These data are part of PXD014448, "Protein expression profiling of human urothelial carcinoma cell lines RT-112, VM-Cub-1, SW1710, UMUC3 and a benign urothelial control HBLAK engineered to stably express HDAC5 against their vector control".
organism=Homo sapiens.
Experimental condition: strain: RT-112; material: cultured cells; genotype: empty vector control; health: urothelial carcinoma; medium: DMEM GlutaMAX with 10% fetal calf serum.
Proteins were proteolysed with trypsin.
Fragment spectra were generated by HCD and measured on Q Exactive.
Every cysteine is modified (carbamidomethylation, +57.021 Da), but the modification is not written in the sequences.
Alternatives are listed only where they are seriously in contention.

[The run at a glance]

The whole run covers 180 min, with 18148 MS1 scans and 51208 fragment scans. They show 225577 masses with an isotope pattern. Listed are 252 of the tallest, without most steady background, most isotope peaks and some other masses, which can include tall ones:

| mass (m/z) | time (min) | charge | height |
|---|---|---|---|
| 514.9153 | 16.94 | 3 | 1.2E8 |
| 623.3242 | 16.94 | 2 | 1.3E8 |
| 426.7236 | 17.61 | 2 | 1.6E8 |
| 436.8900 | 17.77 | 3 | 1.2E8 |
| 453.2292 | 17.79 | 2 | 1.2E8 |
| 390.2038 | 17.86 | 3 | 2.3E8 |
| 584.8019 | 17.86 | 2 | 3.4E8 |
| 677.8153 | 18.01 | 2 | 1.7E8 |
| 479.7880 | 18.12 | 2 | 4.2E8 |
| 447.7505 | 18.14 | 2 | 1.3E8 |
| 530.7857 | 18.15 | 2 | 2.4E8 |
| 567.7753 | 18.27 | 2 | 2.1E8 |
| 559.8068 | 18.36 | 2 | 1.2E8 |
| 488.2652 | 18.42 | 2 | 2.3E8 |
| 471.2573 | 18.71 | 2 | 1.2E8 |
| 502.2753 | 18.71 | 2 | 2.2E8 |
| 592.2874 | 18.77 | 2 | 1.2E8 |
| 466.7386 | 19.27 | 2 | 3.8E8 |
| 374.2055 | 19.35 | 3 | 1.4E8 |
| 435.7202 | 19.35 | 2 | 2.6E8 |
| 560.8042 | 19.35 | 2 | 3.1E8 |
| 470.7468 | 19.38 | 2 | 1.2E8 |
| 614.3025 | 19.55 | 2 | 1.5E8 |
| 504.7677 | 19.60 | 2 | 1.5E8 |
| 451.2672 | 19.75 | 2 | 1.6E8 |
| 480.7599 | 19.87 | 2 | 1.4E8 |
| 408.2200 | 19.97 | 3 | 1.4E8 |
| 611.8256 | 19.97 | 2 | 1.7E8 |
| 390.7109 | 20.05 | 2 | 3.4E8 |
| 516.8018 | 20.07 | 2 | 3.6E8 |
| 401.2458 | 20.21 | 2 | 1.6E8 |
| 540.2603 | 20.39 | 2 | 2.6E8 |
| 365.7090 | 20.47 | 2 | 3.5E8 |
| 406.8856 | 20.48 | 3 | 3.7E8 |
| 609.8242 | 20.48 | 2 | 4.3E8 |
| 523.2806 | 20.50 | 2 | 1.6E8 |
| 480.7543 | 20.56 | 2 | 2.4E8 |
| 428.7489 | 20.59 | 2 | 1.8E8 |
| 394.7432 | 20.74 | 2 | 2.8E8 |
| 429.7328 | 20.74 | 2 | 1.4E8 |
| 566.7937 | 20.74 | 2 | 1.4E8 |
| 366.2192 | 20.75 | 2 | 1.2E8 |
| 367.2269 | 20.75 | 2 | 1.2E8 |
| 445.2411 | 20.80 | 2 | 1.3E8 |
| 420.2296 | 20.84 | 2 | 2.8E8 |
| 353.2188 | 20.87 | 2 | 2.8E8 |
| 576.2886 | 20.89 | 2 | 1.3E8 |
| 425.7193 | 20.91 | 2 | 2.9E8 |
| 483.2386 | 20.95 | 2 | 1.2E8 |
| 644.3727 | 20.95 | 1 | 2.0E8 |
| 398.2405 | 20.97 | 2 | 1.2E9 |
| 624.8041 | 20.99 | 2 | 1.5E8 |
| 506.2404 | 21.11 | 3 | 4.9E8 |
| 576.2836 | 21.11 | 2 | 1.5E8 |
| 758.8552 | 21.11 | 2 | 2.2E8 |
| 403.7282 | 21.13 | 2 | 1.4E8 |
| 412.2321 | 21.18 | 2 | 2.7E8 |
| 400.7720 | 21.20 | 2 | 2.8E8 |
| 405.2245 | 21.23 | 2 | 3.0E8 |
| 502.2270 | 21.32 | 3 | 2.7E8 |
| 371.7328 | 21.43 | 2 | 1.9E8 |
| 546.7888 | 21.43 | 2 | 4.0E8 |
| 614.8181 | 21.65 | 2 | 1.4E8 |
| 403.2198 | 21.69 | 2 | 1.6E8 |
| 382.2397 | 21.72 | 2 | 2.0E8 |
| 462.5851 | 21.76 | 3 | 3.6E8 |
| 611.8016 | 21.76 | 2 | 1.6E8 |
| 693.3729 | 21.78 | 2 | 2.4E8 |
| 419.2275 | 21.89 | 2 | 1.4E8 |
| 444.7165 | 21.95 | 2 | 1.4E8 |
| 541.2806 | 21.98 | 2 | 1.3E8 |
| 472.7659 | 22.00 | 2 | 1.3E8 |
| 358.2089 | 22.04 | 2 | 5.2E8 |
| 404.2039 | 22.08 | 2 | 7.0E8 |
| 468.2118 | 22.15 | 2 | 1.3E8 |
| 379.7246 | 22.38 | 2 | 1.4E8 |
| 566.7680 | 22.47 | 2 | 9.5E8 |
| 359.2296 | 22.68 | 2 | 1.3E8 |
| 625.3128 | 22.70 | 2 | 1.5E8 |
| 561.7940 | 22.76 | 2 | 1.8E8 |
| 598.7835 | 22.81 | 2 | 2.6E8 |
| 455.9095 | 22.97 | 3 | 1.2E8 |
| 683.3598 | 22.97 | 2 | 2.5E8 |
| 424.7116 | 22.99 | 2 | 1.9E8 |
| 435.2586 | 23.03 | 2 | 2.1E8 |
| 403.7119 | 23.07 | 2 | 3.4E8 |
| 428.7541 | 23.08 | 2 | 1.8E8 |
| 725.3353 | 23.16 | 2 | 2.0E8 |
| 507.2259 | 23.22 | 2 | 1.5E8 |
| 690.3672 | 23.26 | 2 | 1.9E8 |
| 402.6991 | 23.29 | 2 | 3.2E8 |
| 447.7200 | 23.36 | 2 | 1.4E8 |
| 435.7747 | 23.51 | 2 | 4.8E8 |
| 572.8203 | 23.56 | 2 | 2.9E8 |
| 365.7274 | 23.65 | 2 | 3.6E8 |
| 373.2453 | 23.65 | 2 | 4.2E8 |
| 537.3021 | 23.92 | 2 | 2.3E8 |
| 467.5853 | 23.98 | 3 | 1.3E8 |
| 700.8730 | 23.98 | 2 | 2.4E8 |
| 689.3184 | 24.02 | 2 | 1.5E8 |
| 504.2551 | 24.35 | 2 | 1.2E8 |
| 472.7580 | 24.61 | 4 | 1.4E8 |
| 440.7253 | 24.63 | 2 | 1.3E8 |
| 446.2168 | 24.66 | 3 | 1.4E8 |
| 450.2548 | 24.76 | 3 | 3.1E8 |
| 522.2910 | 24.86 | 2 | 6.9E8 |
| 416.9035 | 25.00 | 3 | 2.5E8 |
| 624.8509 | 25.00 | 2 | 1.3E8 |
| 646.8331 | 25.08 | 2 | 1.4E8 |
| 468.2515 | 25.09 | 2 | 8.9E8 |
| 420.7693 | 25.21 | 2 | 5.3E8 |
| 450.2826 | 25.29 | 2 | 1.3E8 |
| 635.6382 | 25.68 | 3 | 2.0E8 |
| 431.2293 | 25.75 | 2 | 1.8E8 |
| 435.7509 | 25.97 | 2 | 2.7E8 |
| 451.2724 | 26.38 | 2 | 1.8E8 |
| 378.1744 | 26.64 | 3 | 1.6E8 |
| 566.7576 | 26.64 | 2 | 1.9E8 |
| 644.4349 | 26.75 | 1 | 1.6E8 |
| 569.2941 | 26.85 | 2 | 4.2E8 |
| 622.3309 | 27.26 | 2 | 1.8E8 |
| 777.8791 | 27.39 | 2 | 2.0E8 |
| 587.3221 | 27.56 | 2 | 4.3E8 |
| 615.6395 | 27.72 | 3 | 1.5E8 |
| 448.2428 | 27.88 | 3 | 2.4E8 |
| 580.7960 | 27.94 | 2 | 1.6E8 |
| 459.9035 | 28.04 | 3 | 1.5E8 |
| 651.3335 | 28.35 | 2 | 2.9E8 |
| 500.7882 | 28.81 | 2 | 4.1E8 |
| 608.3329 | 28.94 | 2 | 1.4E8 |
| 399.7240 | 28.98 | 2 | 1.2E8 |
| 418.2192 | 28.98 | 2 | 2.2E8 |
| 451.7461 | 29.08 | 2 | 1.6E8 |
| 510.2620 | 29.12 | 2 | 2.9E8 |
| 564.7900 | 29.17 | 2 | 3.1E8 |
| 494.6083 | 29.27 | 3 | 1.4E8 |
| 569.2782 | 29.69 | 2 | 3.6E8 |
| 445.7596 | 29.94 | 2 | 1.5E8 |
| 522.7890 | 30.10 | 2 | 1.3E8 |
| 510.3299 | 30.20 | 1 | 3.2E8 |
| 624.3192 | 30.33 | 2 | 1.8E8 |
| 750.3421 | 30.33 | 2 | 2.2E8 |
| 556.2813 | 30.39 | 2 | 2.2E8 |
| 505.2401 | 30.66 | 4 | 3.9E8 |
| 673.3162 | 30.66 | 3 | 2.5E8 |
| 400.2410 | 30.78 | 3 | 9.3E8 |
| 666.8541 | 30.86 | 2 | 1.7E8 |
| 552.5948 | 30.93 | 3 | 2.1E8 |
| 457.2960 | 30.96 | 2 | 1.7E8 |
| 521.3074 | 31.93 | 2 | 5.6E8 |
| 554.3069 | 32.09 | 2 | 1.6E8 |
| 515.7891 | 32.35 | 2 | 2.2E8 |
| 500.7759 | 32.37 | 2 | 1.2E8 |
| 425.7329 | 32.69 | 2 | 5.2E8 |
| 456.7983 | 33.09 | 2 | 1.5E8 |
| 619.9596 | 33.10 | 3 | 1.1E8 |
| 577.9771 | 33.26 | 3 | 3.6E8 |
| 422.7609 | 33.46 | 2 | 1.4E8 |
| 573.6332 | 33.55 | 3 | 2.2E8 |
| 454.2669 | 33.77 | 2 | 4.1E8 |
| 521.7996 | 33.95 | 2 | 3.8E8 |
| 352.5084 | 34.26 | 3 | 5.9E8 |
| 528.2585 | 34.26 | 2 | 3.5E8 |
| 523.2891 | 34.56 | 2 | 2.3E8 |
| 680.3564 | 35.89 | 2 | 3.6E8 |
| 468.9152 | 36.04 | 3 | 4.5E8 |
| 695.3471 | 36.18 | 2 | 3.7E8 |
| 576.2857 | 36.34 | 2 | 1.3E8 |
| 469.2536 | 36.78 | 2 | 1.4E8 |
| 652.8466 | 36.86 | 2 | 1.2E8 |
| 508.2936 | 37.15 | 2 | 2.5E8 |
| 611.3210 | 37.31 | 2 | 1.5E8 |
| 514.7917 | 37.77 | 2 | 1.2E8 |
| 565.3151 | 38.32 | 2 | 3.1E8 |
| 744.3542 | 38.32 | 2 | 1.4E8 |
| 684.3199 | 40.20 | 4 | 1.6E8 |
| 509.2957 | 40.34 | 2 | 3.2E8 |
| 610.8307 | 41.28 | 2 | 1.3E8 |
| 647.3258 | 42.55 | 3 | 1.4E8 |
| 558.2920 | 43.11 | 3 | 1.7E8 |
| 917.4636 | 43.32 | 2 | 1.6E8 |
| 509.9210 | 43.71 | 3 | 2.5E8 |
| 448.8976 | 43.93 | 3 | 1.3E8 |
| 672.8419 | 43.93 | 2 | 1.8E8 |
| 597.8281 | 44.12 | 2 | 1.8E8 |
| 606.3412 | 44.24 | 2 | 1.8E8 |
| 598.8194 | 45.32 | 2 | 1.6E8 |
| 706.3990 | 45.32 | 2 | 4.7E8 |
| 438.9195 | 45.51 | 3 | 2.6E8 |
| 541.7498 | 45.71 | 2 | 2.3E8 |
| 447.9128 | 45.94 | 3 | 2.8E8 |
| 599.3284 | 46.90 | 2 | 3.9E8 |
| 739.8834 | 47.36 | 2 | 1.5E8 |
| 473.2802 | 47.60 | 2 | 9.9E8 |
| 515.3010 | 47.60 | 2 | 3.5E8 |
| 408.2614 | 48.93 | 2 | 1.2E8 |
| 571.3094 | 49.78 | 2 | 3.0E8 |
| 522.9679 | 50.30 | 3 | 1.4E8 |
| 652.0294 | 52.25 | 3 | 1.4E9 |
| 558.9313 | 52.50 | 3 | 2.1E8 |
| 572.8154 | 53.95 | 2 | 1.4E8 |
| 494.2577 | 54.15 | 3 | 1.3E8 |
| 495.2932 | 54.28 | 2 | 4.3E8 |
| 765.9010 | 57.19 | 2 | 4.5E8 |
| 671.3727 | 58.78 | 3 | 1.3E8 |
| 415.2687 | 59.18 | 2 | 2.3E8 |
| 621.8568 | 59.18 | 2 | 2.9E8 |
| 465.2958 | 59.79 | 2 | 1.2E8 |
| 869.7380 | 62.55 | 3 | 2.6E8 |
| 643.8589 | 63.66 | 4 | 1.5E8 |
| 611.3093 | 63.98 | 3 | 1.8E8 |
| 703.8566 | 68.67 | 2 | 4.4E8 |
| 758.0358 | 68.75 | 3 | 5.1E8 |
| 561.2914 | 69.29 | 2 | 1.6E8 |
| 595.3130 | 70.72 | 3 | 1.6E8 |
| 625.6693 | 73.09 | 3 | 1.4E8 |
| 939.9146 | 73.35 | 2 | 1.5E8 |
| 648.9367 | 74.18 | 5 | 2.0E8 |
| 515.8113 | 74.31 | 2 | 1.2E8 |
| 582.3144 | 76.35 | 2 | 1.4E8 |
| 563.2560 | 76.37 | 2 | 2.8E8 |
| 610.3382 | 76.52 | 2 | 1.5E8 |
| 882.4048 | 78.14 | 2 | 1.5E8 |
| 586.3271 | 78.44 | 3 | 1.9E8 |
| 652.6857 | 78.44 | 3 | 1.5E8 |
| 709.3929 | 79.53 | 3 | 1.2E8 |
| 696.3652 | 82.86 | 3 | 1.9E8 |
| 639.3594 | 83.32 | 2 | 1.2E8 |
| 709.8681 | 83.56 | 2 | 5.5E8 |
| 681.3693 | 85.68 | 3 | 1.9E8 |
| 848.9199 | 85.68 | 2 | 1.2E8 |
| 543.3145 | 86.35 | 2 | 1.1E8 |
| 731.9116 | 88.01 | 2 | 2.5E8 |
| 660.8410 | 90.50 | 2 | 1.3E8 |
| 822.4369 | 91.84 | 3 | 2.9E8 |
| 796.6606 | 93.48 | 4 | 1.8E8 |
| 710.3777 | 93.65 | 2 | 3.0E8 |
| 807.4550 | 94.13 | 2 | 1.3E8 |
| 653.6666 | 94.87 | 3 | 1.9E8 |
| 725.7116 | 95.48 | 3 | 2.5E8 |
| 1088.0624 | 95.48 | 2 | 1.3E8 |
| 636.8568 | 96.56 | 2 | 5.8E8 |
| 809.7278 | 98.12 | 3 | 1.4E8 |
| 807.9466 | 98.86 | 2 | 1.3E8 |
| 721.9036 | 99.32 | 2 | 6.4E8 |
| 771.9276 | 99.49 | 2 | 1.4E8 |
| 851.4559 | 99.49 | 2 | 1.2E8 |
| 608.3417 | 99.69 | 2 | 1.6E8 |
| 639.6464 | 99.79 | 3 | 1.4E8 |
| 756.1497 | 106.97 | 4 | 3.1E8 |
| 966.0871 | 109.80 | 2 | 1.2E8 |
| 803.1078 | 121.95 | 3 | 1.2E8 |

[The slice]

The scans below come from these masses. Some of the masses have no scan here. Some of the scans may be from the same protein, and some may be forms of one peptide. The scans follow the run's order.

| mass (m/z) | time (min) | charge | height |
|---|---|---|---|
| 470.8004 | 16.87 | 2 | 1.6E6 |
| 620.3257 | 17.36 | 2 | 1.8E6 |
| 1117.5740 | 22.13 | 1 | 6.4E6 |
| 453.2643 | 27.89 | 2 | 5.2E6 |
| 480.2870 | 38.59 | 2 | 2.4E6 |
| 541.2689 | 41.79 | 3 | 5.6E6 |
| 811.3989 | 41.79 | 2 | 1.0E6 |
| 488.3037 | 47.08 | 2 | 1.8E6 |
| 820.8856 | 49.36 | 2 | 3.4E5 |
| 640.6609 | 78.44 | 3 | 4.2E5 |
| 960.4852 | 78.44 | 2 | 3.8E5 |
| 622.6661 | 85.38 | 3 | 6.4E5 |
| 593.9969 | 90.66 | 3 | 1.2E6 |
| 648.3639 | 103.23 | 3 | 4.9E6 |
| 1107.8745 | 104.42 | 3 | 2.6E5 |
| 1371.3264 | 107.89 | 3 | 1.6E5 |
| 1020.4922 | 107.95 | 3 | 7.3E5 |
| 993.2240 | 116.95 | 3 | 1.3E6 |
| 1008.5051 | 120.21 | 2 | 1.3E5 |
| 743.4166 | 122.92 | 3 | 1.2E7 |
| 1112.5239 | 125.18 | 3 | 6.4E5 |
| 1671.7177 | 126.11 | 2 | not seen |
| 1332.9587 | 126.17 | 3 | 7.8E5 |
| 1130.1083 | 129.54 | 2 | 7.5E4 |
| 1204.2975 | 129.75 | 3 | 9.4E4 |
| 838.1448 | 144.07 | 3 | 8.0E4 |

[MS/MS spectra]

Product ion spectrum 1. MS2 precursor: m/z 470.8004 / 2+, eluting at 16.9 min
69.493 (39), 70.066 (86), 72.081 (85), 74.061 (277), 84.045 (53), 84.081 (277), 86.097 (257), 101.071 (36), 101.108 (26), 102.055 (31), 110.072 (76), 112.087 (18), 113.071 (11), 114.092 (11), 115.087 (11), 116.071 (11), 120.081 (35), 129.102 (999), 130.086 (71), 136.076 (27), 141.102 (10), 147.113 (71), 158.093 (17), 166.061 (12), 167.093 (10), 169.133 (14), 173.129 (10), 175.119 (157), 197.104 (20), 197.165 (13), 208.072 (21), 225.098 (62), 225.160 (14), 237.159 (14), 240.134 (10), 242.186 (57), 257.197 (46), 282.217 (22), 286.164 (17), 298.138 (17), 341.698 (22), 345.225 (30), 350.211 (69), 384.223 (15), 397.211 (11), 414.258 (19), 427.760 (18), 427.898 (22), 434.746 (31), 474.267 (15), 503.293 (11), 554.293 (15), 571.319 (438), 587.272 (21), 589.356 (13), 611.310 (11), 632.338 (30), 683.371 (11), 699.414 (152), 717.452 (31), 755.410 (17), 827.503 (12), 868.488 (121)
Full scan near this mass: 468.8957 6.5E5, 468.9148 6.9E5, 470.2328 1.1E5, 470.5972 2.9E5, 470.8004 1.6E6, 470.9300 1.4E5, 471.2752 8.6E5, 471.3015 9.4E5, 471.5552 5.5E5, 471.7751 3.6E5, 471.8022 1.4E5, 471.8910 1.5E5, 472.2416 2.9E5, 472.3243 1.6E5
Matched peaks: 70.07 [imm P]; 72.08 [imm V]; 84.05 [imm E-H2O]; 84.08 [imm K-NH3]; 86.10 [imm L/I]; 101.11 [imm K]; 102.06 [imm E]; 112.09 [imm R-NH3]; 158.09 [y1-NH3]; 175.12 [y1]; 225.16 [b2-NH3]; 242.19 [b2]; 286.16 [y5^2]; 298.14 [internal PEA]; 341.70 [y6-NH3^2]; 345.23 [y3]; 350.21 [y6^2]; 397.21 [internal PEAV]; 414.26 [y7^2]; 474.27 [y4]; 554.29 [y5-NH3]; 571.32 [y5]; 699.41 [y6]; 827.50 [y7]
Potential peptides:
1. LKKPEAVR, 0.99

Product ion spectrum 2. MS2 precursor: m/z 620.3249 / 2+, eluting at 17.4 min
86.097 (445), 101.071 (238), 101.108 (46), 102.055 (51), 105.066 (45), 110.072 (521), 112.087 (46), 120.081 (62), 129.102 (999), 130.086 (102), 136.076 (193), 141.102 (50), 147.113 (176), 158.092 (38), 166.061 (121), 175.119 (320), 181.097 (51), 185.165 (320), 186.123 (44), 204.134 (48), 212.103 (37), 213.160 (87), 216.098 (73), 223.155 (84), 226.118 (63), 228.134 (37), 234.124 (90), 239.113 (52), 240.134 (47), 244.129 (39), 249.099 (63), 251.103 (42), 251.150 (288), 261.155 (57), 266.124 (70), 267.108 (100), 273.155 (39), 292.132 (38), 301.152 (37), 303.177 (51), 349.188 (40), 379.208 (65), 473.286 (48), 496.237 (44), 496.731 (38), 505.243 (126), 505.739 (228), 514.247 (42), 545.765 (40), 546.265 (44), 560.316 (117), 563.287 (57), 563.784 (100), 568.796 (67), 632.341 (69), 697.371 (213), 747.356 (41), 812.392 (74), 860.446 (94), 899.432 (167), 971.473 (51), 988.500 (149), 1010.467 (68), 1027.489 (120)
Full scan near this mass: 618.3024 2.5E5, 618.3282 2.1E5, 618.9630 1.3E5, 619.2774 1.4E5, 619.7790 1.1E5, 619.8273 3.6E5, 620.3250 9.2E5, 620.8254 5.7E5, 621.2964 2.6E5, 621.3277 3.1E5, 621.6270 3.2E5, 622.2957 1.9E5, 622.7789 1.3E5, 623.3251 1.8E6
Matched peaks: 86.10 [imm L/I]; 101.07 [imm Q]; 110.07 [imm H]; 112.09 [imm R-NH3]; 158.09 [y1-NH3]; 175.12 [y1]; 185.17 [a2]; 213.16 [b2]; 216.10 [internal QS]; 228.13 [internal VQ]; 303.18 [y2]; 349.19 [y6^2]; 473.29 [y4]; 505.24 [y9-H2O^2]; 505.74 [y9-NH3^2]; 514.25 [y9^2]; 560.32 [y5]; 563.78 [y10^2]; 697.37 [y6]; 812.39 [y7]; 899.43 [y8]; 1010.47 [y9-NH3]; 1027.49 [y9]
Potential peptides:
1. LVQSDHSAVQR, 0.99

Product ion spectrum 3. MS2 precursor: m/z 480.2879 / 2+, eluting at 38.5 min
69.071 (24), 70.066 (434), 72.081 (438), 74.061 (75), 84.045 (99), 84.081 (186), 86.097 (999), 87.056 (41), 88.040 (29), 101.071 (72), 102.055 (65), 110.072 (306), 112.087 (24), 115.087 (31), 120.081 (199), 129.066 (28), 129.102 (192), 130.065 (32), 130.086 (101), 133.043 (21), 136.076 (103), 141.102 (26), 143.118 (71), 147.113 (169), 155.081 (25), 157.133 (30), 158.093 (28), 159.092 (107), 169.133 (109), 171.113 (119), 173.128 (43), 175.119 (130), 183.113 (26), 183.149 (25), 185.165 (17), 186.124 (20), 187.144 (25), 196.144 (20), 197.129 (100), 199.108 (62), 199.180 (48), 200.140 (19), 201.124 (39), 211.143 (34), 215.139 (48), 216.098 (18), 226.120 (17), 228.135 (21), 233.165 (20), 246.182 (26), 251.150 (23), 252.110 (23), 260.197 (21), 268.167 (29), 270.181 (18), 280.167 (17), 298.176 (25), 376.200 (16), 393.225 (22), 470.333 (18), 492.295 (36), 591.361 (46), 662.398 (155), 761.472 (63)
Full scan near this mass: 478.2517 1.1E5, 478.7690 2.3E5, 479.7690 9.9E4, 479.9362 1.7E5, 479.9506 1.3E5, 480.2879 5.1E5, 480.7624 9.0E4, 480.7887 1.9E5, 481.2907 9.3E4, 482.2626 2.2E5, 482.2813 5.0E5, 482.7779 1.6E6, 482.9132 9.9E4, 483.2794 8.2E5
Matched peaks: 70.07 [imm P]; 72.08 [imm V]; 74.06 [a1]; 112.09 [imm R-NH3]; 120.08 [imm F]; 158.09 [y1-NH3]; 171.11 [a2]; 175.12 [y1]; 199.11 [b2]; 268.17 [internal PVA]; 270.18 [a3]; 280.17 [b3-H2O]; 298.18 [b3]; 376.20 [y3-NH3]; 393.23 [y3]; 492.30 [y4]; 591.36 [y5]; 662.40 [y6]; 761.47 [y7]
Potential peptides:
1. TPVAVVFAR, 0.99

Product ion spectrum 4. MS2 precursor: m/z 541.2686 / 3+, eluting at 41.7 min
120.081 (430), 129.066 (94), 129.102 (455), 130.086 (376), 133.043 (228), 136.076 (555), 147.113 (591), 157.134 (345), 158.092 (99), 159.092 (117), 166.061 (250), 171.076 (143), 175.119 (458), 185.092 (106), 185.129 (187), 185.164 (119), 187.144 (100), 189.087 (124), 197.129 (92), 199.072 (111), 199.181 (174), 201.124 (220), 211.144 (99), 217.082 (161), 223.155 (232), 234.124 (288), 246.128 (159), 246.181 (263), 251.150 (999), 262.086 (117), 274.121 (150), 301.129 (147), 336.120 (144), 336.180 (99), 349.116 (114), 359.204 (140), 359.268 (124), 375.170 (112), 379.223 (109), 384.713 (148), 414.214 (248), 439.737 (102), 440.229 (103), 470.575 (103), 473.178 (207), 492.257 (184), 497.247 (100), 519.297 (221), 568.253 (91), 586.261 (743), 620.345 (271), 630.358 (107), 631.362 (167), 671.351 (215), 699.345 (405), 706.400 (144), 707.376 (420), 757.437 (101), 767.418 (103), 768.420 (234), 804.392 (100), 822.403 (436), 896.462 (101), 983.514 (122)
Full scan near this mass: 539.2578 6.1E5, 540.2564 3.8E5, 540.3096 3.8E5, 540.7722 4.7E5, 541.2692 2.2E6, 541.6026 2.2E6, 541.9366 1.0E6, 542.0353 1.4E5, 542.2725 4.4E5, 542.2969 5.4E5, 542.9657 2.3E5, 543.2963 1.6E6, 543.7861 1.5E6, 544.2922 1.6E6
Matched peaks: 129.10 [y1-H2O]; 130.09 [y1-NH3]; 133.04 [imm C(cam)]; 136.08 [imm Y]; 147.11 [y1]; 171.08 [internal ST-H2O]; 189.09 [internal ST]; 199.07 [internal TD-H2O]; 217.08 [internal TD]; 223.16 [a2]; 246.13 [internal CL-CO]; 246.18 [y2]; 251.15 [b2]; 262.09 [internal TC]; 274.12 [internal CL]; 301.13 [internal HY]; 336.12 [internal YGD]; 349.12 [internal STC]; 359.27 [y3]; 375.17 [internal TCL]; 414.21 [b3]; 473.18 [internal HYGD]; 519.30 [y4]; 568.25 [b5-H2O]; 586.26 [b5]; 620.35 [y5]; 671.35 [a6]; 699.35 [b6]; 707.38 [y6]; 804.39 [y7-H2O]; 822.40 [y7]
Potential peptides:
1. LHYGDLTDSTCLVK, 0.99

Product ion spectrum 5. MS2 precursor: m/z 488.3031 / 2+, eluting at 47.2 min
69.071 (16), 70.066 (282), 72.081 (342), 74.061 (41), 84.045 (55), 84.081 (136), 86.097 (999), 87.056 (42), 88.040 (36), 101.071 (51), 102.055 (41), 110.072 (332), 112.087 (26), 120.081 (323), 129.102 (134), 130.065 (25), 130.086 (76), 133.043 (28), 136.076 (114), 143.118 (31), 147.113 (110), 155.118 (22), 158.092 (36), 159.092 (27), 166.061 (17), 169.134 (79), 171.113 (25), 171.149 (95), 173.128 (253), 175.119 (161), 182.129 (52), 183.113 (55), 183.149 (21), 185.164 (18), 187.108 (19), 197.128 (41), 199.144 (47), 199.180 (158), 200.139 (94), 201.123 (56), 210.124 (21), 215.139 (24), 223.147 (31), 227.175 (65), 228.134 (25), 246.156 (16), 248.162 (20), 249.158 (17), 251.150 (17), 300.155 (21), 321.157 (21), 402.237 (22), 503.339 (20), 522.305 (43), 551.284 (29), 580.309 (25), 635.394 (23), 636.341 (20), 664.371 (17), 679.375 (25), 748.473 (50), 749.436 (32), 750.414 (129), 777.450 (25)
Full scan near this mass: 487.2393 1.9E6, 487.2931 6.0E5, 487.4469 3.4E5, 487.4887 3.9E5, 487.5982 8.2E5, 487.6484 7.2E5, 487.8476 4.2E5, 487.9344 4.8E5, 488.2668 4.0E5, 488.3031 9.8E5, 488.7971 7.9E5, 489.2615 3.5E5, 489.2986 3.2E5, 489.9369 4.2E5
Matched peaks: 72.08 [imm V]; 84.05 [imm Q-NH3]; 86.10 [imm L/I]; 101.07 [a1]; 112.09 [imm R-NH3]; 136.08 [imm Y]; 158.09 [y1-NH3]; 175.12 [y1]; 200.14 [a2]; 210.12 [b2-H2O]; 228.13 [b2]; 246.16 [y2]; 522.31 [y4]; 635.39 [y5]; 748.47 [y6]
Potential peptides:
1. QVLIYLAR, 0.99

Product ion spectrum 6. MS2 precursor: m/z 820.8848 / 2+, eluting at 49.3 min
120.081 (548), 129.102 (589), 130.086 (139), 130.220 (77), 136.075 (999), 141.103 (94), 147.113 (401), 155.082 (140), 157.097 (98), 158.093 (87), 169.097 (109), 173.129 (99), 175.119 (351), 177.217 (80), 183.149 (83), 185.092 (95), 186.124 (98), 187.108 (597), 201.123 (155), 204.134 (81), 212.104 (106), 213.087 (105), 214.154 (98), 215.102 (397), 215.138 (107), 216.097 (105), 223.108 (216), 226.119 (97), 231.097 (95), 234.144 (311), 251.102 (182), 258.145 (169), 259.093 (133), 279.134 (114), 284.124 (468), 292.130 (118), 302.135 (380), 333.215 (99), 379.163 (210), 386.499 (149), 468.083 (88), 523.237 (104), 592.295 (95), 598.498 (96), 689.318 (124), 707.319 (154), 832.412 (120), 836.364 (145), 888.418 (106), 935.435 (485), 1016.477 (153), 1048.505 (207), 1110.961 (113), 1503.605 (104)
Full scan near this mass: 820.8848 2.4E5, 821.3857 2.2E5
Matched peaks: 129.10 [y1-H2O]; 130.09 [y1-NH3]; 136.08 [imm Y]; 147.11 [y1]; 187.11 [a2]; 215.10 [b2]; 223.11 [internal SY-CO]; 234.14 [y2]; 251.10 [internal SY]; 284.12 [b3-H2O]; 292.13 [internal YQ]; 302.14 [b3]; 333.22 [y3]; 379.16 [internal SYQ]; 592.30 [y6]; 689.32 [b6-NH3]; 707.32 [y7]; 836.36 [y8]; 935.44 [y9]; 1048.51 [y10]
Potential peptides:
1. DVSYQIVEDGSDVSK, 0.99

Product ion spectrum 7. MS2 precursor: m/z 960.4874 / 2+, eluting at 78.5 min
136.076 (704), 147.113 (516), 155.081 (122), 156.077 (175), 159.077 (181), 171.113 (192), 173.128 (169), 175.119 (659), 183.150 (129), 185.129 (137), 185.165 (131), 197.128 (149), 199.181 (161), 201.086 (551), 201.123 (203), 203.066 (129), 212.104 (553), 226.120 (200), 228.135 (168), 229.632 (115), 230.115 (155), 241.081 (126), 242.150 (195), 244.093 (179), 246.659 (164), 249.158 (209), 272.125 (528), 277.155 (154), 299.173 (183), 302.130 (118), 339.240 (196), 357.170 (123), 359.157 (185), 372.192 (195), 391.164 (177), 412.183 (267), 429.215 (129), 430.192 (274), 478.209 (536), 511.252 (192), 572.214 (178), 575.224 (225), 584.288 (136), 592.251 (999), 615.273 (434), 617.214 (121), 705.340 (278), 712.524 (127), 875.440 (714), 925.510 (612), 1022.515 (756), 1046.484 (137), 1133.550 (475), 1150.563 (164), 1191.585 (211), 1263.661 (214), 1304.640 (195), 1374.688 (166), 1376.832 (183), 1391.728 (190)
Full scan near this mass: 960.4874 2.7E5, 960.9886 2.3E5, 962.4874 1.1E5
Matched peaks: 147.11 [y1]; 159.08 [b2]; 171.11 [internal AV]; 201.09 [internal AE]; 212.10 [b3-H2O]; 228.14 [internal VQ]; 230.12 [b3]; 242.15 [internal QI]; 272.13 [internal AEA]; 299.17 [internal AVQ]; 359.16 [b4]; 412.18 [b5-H2O]; 430.19 [b5]; 478.21 [y4]; 511.25 [b6-H2O]; 575.22 [y5-NH3]; 592.25 [y5]; 705.34 [y6]; 875.44 [y8]; 1022.52 [y9]; 1133.55 [y10-NH3]; 1150.56 [y10]; 1263.66 [y11]; 1374.69 [y12-NH3]; 1391.73 [y12]
Potential peptides:
1. GTAEAVQIQFGLINCGNK, 0.99

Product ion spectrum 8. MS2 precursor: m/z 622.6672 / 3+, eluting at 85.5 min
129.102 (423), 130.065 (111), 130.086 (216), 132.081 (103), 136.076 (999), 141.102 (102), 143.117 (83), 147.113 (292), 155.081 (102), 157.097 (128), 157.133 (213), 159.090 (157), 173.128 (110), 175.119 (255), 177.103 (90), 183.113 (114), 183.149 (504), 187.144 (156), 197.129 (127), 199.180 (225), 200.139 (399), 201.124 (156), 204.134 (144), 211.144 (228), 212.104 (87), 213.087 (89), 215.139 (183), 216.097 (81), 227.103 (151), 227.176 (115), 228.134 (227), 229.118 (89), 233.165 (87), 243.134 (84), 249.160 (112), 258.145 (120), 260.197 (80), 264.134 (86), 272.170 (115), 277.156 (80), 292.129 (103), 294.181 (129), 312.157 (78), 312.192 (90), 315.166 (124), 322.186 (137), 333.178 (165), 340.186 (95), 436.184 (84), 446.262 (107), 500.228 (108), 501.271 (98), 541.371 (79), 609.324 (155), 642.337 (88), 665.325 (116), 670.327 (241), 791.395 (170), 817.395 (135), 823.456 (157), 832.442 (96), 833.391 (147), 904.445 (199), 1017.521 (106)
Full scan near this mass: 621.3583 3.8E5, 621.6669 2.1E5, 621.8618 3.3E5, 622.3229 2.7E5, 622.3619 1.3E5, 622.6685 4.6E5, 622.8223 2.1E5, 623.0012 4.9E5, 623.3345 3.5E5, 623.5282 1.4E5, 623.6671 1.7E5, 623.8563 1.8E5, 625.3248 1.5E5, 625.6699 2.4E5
Matched peaks: -
Potential peptides: unknown

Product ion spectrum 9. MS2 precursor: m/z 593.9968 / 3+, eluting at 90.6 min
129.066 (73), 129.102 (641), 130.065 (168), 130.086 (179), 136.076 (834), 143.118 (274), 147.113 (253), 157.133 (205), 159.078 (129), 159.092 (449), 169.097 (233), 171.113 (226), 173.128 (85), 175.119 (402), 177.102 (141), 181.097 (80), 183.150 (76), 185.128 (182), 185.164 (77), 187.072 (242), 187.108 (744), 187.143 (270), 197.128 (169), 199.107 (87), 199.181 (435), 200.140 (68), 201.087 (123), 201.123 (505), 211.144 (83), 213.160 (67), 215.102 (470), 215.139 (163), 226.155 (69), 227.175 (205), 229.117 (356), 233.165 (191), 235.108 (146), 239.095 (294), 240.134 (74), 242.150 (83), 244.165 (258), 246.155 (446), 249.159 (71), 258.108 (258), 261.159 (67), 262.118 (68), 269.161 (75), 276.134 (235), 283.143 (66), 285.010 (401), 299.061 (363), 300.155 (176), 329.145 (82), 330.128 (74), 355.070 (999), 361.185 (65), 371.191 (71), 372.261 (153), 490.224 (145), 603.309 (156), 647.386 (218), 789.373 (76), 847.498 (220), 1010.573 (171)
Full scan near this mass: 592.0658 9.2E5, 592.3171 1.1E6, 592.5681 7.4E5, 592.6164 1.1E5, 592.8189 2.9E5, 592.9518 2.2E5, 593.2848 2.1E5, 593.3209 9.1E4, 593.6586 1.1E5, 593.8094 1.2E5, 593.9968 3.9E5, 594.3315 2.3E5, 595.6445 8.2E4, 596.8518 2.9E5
Matched peaks: 129.10 [y1-H2O]; 130.09 [y1-NH3]; 136.08 [imm Y]; 147.11 [y1]; 187.11 [a2]; 215.10 [b2]; 226.16 [y2-H2O]; 242.15 [y4-NH3^2]; 244.17 [y2]; 258.11 [internal ADA]; 300.16 [internal IAD]; 329.15 [internal ADAA]; 371.19 [internal IADA]; 372.26 [y3]; 647.39 [y5]; 847.50 [y7]; 1010.57 [y8]
Potential peptides:
1. VDIIADAAYSIFQKPK via the M+1 peak, 0.90

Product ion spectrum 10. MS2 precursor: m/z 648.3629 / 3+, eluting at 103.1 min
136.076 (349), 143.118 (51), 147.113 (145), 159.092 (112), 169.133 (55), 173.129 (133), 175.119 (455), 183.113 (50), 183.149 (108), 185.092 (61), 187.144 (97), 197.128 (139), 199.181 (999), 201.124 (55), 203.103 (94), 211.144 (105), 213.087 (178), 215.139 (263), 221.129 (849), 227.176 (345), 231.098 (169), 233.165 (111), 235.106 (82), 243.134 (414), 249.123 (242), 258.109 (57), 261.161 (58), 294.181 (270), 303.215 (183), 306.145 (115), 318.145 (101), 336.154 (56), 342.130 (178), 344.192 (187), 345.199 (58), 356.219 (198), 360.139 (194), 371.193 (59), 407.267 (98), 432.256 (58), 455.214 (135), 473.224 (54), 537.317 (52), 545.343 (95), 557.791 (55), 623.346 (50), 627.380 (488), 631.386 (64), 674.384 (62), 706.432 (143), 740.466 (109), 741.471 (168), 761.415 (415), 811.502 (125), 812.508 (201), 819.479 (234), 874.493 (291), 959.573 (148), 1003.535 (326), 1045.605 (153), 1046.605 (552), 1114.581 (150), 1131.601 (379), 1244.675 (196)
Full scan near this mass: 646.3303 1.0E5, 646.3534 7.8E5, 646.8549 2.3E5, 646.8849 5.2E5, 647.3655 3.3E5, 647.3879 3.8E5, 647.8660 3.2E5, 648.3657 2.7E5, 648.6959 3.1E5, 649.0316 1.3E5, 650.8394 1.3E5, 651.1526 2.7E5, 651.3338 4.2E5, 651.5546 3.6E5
Matched peaks: 175.12 [y1]; 199.18 [a2]; 227.18 [b2]; 303.22 [y2]; 342.13 [internal ETE-H2O]; 356.22 [b3]; 360.14 [internal ETE]; 371.19 [internal LQE]; 432.26 [y3]; 473.22 [internal LETE]; 545.34 [y4]; 557.79 [y9-NH3^2]; 674.38 [y5]; 761.42 [y6]; 874.49 [y7]; 1003.54 [y8]; 1114.58 [y9-NH3]; 1131.60 [y9]; 1244.68 [y10]
Potential peptides:
1. LLETELLQEISEIEKR, 0.99

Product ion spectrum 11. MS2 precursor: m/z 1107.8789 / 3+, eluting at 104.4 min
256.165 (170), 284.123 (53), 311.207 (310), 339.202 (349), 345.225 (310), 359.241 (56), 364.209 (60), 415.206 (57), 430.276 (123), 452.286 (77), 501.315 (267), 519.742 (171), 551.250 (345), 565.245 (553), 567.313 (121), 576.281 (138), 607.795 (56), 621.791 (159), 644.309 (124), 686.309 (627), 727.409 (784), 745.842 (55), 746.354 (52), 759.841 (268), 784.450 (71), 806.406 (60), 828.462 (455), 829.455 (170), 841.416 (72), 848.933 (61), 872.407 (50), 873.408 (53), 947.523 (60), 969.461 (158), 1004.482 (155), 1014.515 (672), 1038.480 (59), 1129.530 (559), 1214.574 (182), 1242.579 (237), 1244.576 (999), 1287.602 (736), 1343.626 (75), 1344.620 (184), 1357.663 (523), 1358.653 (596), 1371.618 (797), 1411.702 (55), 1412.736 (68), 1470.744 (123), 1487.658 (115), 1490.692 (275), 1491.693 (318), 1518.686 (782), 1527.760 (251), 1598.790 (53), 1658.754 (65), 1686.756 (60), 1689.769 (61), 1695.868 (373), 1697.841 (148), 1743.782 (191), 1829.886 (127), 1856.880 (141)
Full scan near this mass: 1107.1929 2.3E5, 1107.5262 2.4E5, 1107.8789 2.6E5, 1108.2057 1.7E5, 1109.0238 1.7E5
Matched peaks: -
Potential peptides: no confident match

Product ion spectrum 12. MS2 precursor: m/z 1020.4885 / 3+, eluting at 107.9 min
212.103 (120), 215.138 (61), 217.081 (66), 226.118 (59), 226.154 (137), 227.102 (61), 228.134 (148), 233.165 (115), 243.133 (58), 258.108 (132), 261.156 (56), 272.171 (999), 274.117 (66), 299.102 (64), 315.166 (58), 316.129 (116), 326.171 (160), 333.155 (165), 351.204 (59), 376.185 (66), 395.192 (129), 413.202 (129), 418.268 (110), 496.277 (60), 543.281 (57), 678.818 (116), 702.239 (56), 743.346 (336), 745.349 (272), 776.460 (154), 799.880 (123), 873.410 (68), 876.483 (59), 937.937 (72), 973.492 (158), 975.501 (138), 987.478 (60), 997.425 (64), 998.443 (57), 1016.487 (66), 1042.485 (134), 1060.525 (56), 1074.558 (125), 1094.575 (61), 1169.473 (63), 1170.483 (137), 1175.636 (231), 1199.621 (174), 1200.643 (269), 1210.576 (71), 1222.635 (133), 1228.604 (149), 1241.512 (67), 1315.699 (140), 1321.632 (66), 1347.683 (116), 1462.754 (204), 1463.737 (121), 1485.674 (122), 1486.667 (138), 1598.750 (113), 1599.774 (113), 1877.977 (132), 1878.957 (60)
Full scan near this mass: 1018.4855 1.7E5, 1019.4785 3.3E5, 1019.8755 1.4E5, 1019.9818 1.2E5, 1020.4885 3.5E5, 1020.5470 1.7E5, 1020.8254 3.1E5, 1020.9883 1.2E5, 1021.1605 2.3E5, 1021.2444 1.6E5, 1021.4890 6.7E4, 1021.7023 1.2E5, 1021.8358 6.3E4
Matched peaks: 215.14 [b2]; 315.17 [internal QSV]; 316.13 [y2-NH3]; 326.17 [internal PVE]; 333.16 [y2]; 376.19 [internal FEV]; 413.20 [internal PVES]; 678.82 [b11^2]; 743.35 [b12^2]; 745.35 [y6]; 799.88 [b13^2]; 873.41 [b14^2]; 937.94 [b15^2]; 987.48 [b16^2]; 1485.67 [b12]; 1486.67 [b12 13C]; 1598.75 [b13]
Potential peptides:
1. LTYDHFHQSVQEIFEVNNLPVESWQ, 0.90

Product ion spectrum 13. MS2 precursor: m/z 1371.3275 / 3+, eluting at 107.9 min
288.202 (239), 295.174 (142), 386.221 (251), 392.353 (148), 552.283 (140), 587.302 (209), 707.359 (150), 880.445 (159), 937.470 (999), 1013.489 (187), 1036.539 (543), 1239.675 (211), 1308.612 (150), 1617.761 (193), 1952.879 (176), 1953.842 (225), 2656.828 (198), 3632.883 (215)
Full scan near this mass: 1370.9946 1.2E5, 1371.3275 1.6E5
Matched peaks: 288.20 [y2]; 587.30 [y10^2]; 880.45 [y7]; 937.47 [y8]; 1013.49 [b9]; 1036.54 [y9]; 1239.68 [b11]; 1617.76 [y14]; 1952.88 [y17]
Potential peptides:
1. LPCSFVTHALLGSYAVQAELGDYDAEEHVGNYVSELR via the M+2 peak, 0.90

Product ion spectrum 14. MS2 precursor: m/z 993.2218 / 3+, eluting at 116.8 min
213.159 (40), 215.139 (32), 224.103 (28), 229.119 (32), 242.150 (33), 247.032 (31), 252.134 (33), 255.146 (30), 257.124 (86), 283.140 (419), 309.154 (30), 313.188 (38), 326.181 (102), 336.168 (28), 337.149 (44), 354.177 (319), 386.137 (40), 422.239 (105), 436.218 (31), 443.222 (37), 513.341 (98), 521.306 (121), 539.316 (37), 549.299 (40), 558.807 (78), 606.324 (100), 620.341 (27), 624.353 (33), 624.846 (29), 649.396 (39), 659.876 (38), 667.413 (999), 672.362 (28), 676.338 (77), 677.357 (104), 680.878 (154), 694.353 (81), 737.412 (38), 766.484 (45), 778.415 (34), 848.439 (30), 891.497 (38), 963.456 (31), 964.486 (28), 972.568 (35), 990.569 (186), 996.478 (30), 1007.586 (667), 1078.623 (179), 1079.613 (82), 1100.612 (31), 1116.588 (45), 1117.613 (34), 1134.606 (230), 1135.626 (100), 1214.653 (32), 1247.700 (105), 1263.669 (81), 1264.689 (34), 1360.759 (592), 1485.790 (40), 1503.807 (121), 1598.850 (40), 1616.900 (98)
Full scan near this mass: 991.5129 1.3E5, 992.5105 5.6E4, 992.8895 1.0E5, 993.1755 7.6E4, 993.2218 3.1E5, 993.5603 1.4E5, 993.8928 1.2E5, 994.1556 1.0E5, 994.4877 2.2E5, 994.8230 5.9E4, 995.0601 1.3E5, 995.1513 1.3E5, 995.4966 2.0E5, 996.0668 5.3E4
Matched peaks: -
Potential peptides: not identified

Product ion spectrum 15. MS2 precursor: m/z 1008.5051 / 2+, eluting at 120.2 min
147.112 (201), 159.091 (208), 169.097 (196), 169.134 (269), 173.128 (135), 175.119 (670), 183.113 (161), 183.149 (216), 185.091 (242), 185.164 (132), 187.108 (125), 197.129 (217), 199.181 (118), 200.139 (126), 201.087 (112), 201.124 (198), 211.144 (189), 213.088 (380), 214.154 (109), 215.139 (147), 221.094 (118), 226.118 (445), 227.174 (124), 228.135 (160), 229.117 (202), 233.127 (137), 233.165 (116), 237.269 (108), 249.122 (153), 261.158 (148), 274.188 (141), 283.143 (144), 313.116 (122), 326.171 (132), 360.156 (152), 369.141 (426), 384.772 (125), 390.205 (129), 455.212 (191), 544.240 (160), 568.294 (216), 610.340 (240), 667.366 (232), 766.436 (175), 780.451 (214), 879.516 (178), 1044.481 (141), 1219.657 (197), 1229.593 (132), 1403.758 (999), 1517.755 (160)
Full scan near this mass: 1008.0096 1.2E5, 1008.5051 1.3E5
Matched peaks: -
Potential peptides: no peptide assigned

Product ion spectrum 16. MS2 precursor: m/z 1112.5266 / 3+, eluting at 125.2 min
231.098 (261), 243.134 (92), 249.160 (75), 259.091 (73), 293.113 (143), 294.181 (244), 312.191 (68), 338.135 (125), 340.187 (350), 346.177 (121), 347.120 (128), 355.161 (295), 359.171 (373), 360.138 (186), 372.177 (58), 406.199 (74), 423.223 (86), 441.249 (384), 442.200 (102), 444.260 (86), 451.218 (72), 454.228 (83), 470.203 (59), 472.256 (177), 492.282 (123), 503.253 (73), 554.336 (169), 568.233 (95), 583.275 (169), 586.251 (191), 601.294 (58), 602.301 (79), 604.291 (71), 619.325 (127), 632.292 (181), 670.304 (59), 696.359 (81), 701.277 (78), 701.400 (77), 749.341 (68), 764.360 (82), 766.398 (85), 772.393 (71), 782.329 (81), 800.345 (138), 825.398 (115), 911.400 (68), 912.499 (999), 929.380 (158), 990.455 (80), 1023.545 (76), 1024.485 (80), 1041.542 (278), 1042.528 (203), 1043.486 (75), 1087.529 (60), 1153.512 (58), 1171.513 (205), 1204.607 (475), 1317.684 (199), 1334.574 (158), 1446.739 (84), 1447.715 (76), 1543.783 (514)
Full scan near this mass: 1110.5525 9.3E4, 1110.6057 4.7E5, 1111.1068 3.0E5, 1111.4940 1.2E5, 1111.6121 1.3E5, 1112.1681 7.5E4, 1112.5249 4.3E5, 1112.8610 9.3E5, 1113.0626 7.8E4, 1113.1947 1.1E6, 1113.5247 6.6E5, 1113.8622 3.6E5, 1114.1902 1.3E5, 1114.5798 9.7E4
Matched peaks: 231.10 [internal TE]; 243.13 [internal EI]; 259.09 [internal EE]; 293.11 [internal EY]; 294.18 [y2]; 340.19 [internal PEI]; 347.12 [b4]; 355.16 [internal PAAD]; 359.17 [internal PNF]; 360.14 [internal TEE]; 372.18 [internal EIE]; 406.20 [internal IEY]; 441.25 [y3]; 454.23 [internal PAADV]; 472.26 [internal PNFI]; 503.25 [internal PEIY]; 554.34 [y4]; 568.23 [b7-H2O]; 583.28 [internal PAADVE]; 586.25 [b7]; 619.33 [internal PNFIF]; 632.29 [internal PEIYE]; 701.28 [b8]; 701.40 [y5]; 766.40 [internal PNFIFF]; 772.39 [y12^2]; 782.33 [b9-H2O]; 800.35 [b9]; 912.50 [y7]; 929.38 [b10]; 1023.55 [y8-H2O]; 1041.54 [y8]; 1153.51 [b12-H2O]; 1171.51 [b12]; 1204.61 [y9]; 1317.68 [y10]; 1334.57 [b13]; 1446.74 [y11]; 1543.78 [y12]
Potential peptides:
1. GSDSPAADVEIEYVTEEPEIYEPNFIFFK, 0.99

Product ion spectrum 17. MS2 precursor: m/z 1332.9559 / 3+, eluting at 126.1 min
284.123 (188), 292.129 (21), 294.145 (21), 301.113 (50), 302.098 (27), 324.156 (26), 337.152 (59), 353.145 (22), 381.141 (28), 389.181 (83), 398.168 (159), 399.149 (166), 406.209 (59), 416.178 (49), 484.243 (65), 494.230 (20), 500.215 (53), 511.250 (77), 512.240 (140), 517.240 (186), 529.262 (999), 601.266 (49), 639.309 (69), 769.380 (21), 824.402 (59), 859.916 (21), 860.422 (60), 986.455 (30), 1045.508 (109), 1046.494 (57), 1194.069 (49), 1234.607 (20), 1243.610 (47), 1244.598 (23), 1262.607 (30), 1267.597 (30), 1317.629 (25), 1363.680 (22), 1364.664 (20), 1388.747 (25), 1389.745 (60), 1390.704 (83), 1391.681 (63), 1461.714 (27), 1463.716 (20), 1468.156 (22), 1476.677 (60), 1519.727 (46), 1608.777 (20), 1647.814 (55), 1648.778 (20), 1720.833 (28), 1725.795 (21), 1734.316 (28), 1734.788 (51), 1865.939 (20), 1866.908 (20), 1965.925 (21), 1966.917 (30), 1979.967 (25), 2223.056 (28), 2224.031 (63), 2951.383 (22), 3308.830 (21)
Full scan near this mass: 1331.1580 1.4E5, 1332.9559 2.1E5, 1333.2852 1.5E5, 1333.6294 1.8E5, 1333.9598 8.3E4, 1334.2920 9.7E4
Matched peaks: 284.12 [internal PGE]; 292.13 [internal QY]; 301.11 [internal GEN]; 389.18 [internal PQY]; 398.17 [internal PGEN]; 484.24 [b4]; 511.25 [y5-H2O]; 512.24 [y5-NH3]; 517.24 [internal PQYQ]; 529.26 [y5]; 639.31 [y6-H2O]; 769.38 [b6]; 860.42 [b14^2]; 1045.51 [y9]; 1046.49 [b17-NH3^2]; 1194.07 [b19^2]; 1243.61 [b10]; 1267.60 [b20^2]; 1468.16 [b24-NH3^2]; 1476.68 [b24^2]; 1519.73 [b12]; 1648.78 [b13]; 1725.80 [b28-H2O^2]; 1734.79 [b28^2]; 1866.91 [b15]; 1979.97 [b16]; 2224.03 [b18]
Potential peptides:
1. KEPEERPTFEYLQ(deam)AFLEDYFTSTEPQYQPGENL, 0.50
2. KEPEERPTFEYLQAFLEDYFTSTEPQYQPGENL via the M+1 peak, 0.10
The extra dalton could be deamidation or an isotope peak.

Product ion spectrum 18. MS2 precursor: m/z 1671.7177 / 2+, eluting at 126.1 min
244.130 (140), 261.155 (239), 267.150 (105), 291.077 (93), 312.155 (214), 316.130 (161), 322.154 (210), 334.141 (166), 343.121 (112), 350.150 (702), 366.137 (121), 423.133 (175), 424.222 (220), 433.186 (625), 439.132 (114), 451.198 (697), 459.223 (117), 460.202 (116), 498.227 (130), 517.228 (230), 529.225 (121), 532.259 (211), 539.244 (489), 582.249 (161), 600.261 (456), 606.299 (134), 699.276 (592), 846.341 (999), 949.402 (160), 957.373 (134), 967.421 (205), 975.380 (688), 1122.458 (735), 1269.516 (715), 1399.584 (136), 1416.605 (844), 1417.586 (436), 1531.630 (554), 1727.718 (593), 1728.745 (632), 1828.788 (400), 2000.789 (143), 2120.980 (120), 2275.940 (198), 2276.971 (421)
Matched peaks: 244.13 [y2-NH3]; 261.16 [y2]; 312.16 [internal PVD]; 322.15 [a2]; 350.15 [b2]; 423.13 [internal FCD]; 424.22 [y3]; 433.19 [b3-H2O]; 451.20 [b3]; 459.22 [internal PVDF]; 532.26 [b4-H2O]; 539.24 [y4]; 699.28 [y5]; 846.34 [y6]; 949.40 [b9-H2O]; 957.37 [y7-H2O]; 967.42 [b9]; 975.38 [y7]; 1122.46 [y8]; 1269.52 [y9]; 1399.58 [y10-NH3]; 1416.61 [y10]; 1531.63 [y11]; 1727.72 [y13]; 1828.79 [y14]; 2275.94 [y19]
Potential peptides:
1. YWTVGSDSAVTSSGDTPVDFFFEFCDYNK via the M+1 peak, 0.99

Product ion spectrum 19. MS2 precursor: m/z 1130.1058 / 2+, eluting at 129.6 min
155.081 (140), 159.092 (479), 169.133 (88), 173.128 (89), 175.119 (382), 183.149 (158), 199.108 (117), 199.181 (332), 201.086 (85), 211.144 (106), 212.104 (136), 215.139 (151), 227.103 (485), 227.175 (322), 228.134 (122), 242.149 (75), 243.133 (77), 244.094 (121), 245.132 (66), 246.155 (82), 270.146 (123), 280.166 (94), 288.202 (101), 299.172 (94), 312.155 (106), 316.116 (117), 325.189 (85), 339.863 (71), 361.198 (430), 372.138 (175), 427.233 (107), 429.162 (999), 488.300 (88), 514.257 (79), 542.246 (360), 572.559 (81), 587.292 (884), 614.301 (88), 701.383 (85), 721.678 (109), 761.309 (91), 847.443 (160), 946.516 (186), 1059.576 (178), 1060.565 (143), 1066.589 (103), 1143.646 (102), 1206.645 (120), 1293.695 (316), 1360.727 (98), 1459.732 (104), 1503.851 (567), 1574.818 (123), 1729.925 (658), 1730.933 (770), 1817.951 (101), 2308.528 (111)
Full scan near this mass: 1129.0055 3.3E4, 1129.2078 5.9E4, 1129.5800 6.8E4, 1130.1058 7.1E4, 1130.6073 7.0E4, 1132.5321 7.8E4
Matched peaks: 159.09 [imm W]; 175.12 [y1]; 183.15 [internal PL-CO]; 199.11 [internal PE-CO]; 199.18 [a2]; 211.14 [internal PL]; 215.14 [internal LE-CO]; 227.10 [internal PE]; 227.18 [b2]; 243.13 [internal LE]; 361.20 [y2]; 587.29 [y4]; 847.44 [y6]; 946.52 [y7]; 1293.70 [y10]; 1729.93 [y14]; 1730.93 [y14 13C]
Potential peptides:
1. LLESSPEPLSFIVFIPEWR, 0.99

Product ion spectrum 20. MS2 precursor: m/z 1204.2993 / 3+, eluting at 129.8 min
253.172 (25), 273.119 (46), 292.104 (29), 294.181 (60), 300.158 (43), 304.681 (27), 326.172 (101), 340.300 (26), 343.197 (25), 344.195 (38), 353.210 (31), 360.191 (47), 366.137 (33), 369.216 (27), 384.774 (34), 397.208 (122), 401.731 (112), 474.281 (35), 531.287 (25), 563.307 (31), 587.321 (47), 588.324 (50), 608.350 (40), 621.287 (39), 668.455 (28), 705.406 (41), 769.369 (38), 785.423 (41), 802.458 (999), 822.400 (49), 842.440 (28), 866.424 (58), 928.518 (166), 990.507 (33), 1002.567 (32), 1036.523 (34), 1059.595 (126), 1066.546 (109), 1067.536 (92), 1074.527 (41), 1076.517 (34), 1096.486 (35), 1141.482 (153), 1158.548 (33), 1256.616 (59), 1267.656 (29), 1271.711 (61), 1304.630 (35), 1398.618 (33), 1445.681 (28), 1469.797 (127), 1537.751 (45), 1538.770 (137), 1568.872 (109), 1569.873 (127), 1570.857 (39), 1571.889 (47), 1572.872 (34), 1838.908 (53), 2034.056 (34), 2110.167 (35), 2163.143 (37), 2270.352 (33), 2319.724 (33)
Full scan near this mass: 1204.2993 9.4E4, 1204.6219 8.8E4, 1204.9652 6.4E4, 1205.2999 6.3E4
Matched peaks: 300.16 [b3]; 304.68 [y6^2]; 326.17 [internal PVE]; 343.20 [internal LQT]; 353.21 [y7^2]; 369.22 [internal PLGT]; 397.21 [internal PVEA]; 401.73 [y8^2]; 608.35 [y6]; 621.29 [b6]; 705.41 [y7]; 785.42 [y8-NH3]; 802.46 [y8]; 1002.57 [y10]; 1059.60 [y11]; 1304.63 [b12-H2O]; 1568.87 [y16]; 1569.87 [y16 13C]
Potential peptides:
1. AEVTGYFPLGTWYDLQTVPVEALGSLPPPPAAPR via the M+1 peak, 0.60

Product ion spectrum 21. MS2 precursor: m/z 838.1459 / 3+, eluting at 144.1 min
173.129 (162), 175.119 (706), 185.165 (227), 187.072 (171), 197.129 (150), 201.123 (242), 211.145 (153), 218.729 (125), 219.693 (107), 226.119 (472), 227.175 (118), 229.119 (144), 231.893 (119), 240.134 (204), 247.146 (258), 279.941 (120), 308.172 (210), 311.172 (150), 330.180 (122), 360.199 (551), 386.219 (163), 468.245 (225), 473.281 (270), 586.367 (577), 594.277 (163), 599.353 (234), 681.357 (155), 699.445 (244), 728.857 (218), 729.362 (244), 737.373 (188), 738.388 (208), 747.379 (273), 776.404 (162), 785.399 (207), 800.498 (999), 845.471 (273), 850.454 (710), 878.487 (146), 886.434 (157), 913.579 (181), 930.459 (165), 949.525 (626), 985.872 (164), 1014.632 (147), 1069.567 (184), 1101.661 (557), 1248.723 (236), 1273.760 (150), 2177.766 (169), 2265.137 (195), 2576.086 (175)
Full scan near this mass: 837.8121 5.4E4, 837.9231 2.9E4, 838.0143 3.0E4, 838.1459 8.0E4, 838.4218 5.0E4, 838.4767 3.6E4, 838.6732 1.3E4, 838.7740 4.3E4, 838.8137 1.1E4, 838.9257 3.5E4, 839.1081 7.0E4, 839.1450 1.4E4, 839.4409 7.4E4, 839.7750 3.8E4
Matched peaks: 173.13 [internal LS-CO]; 175.12 [y1]; 201.12 [internal LS]; 227.18 [internal LL]; 308.17 [b3]; 360.20 [y3]; 473.28 [y4]; 586.37 [y5]; 699.45 [y6]; 737.37 [b7]; 800.50 [y7]; 850.45 [b8]; 913.58 [y8]; 949.53 [b9]; 1014.63 [y9]; 1101.66 [y10]; 1248.72 [y11]
Potential peptides:
1. GLHLNMALVLSNFSTLTLLLGQR via the M+1 peak, 0.98

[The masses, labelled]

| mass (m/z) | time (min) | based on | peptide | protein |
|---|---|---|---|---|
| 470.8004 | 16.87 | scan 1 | LKKPEAVR | SUGT1 |
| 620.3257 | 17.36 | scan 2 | LVQSDHSAVQR | AP1G2 |
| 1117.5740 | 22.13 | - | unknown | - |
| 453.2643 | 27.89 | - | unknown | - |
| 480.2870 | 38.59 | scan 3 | TPVAVVFAR | FAT2 |
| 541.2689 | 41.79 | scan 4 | LHYGDLTDSTCLVK | GMDS |
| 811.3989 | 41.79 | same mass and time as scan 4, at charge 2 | LHYGDLTDSTCLVK | GMDS |
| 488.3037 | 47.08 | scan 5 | QVLIYLAR | CPD |
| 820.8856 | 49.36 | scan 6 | DVSYQIVEDGSDVSK | FAT2 |
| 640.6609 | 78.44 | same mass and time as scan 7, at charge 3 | GTAEAVQIQFGLINCGNK | FSCN1 |
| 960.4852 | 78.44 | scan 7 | GTAEAVQIQFGLINCGNK | FSCN1 |
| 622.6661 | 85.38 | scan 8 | unknown | - |
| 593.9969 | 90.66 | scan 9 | VDIIADAAYSIFQKPK via the M+1 peak | HSDL2 |
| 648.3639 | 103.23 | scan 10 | LLETELLQEISEIEKR | DTX3L |
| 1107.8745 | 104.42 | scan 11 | unknown | - |
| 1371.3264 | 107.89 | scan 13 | LPCSFVTHALLGSYAVQAELGDYDAEEHVGNYVSELR via the M+2 peak | EPB41L1 |
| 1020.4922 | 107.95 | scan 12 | LTYDHFHQSVQEIFEVNNLPVESWQ | AP1G2 |
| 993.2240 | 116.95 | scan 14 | unknown | - |
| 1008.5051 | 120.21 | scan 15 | unknown | - |
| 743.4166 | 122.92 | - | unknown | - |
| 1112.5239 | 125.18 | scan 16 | GSDSPAADVEIEYVTEEPEIYEPNFIFFK | SF3B2 |
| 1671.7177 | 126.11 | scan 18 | YWTVGSDSAVTSSGDTPVDFFFEFCDYNK via the M+1 peak | FSCN1 |
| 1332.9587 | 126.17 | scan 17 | KEPEERPTFEYLQ(deam)AFLEDYFTSTEPQYQPGENL (uncertain) | SRC, if the peptide is right |
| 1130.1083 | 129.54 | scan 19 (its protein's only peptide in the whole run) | LLESSPEPLSFIVFIPEWR | PCIF1 (rests on one peptide) |
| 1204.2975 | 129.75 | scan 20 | AEVTGYFPLGTWYDLQTVPVEALGSLPPPPAAPR via the M+1 peak (uncertain) | GAA, if the peptide is right |
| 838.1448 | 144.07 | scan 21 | GLHLNMALVLSNFSTLTLLLGQR via the M+1 peak | EPHX1 |

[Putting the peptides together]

- Scans 2 and 12: 2 peptides of AP-1 complex subunit gamma-like 2 (AP1G2, O75843). These scans cover residues 336-346 and 761-785 of its 785 residues.
- Scans 3 and 6: 2 peptides of Protocadherin Fat 2 (FAT2, Q9NYQ8). These scans cover residues 2306-2320 and 3130-3138 of its 4349 residues.
- Scans 7 and 18: 2 peptides of Fascin (FSCN1, Q16658). These scans cover residues 5-22 and 432-460 of its 493 residues.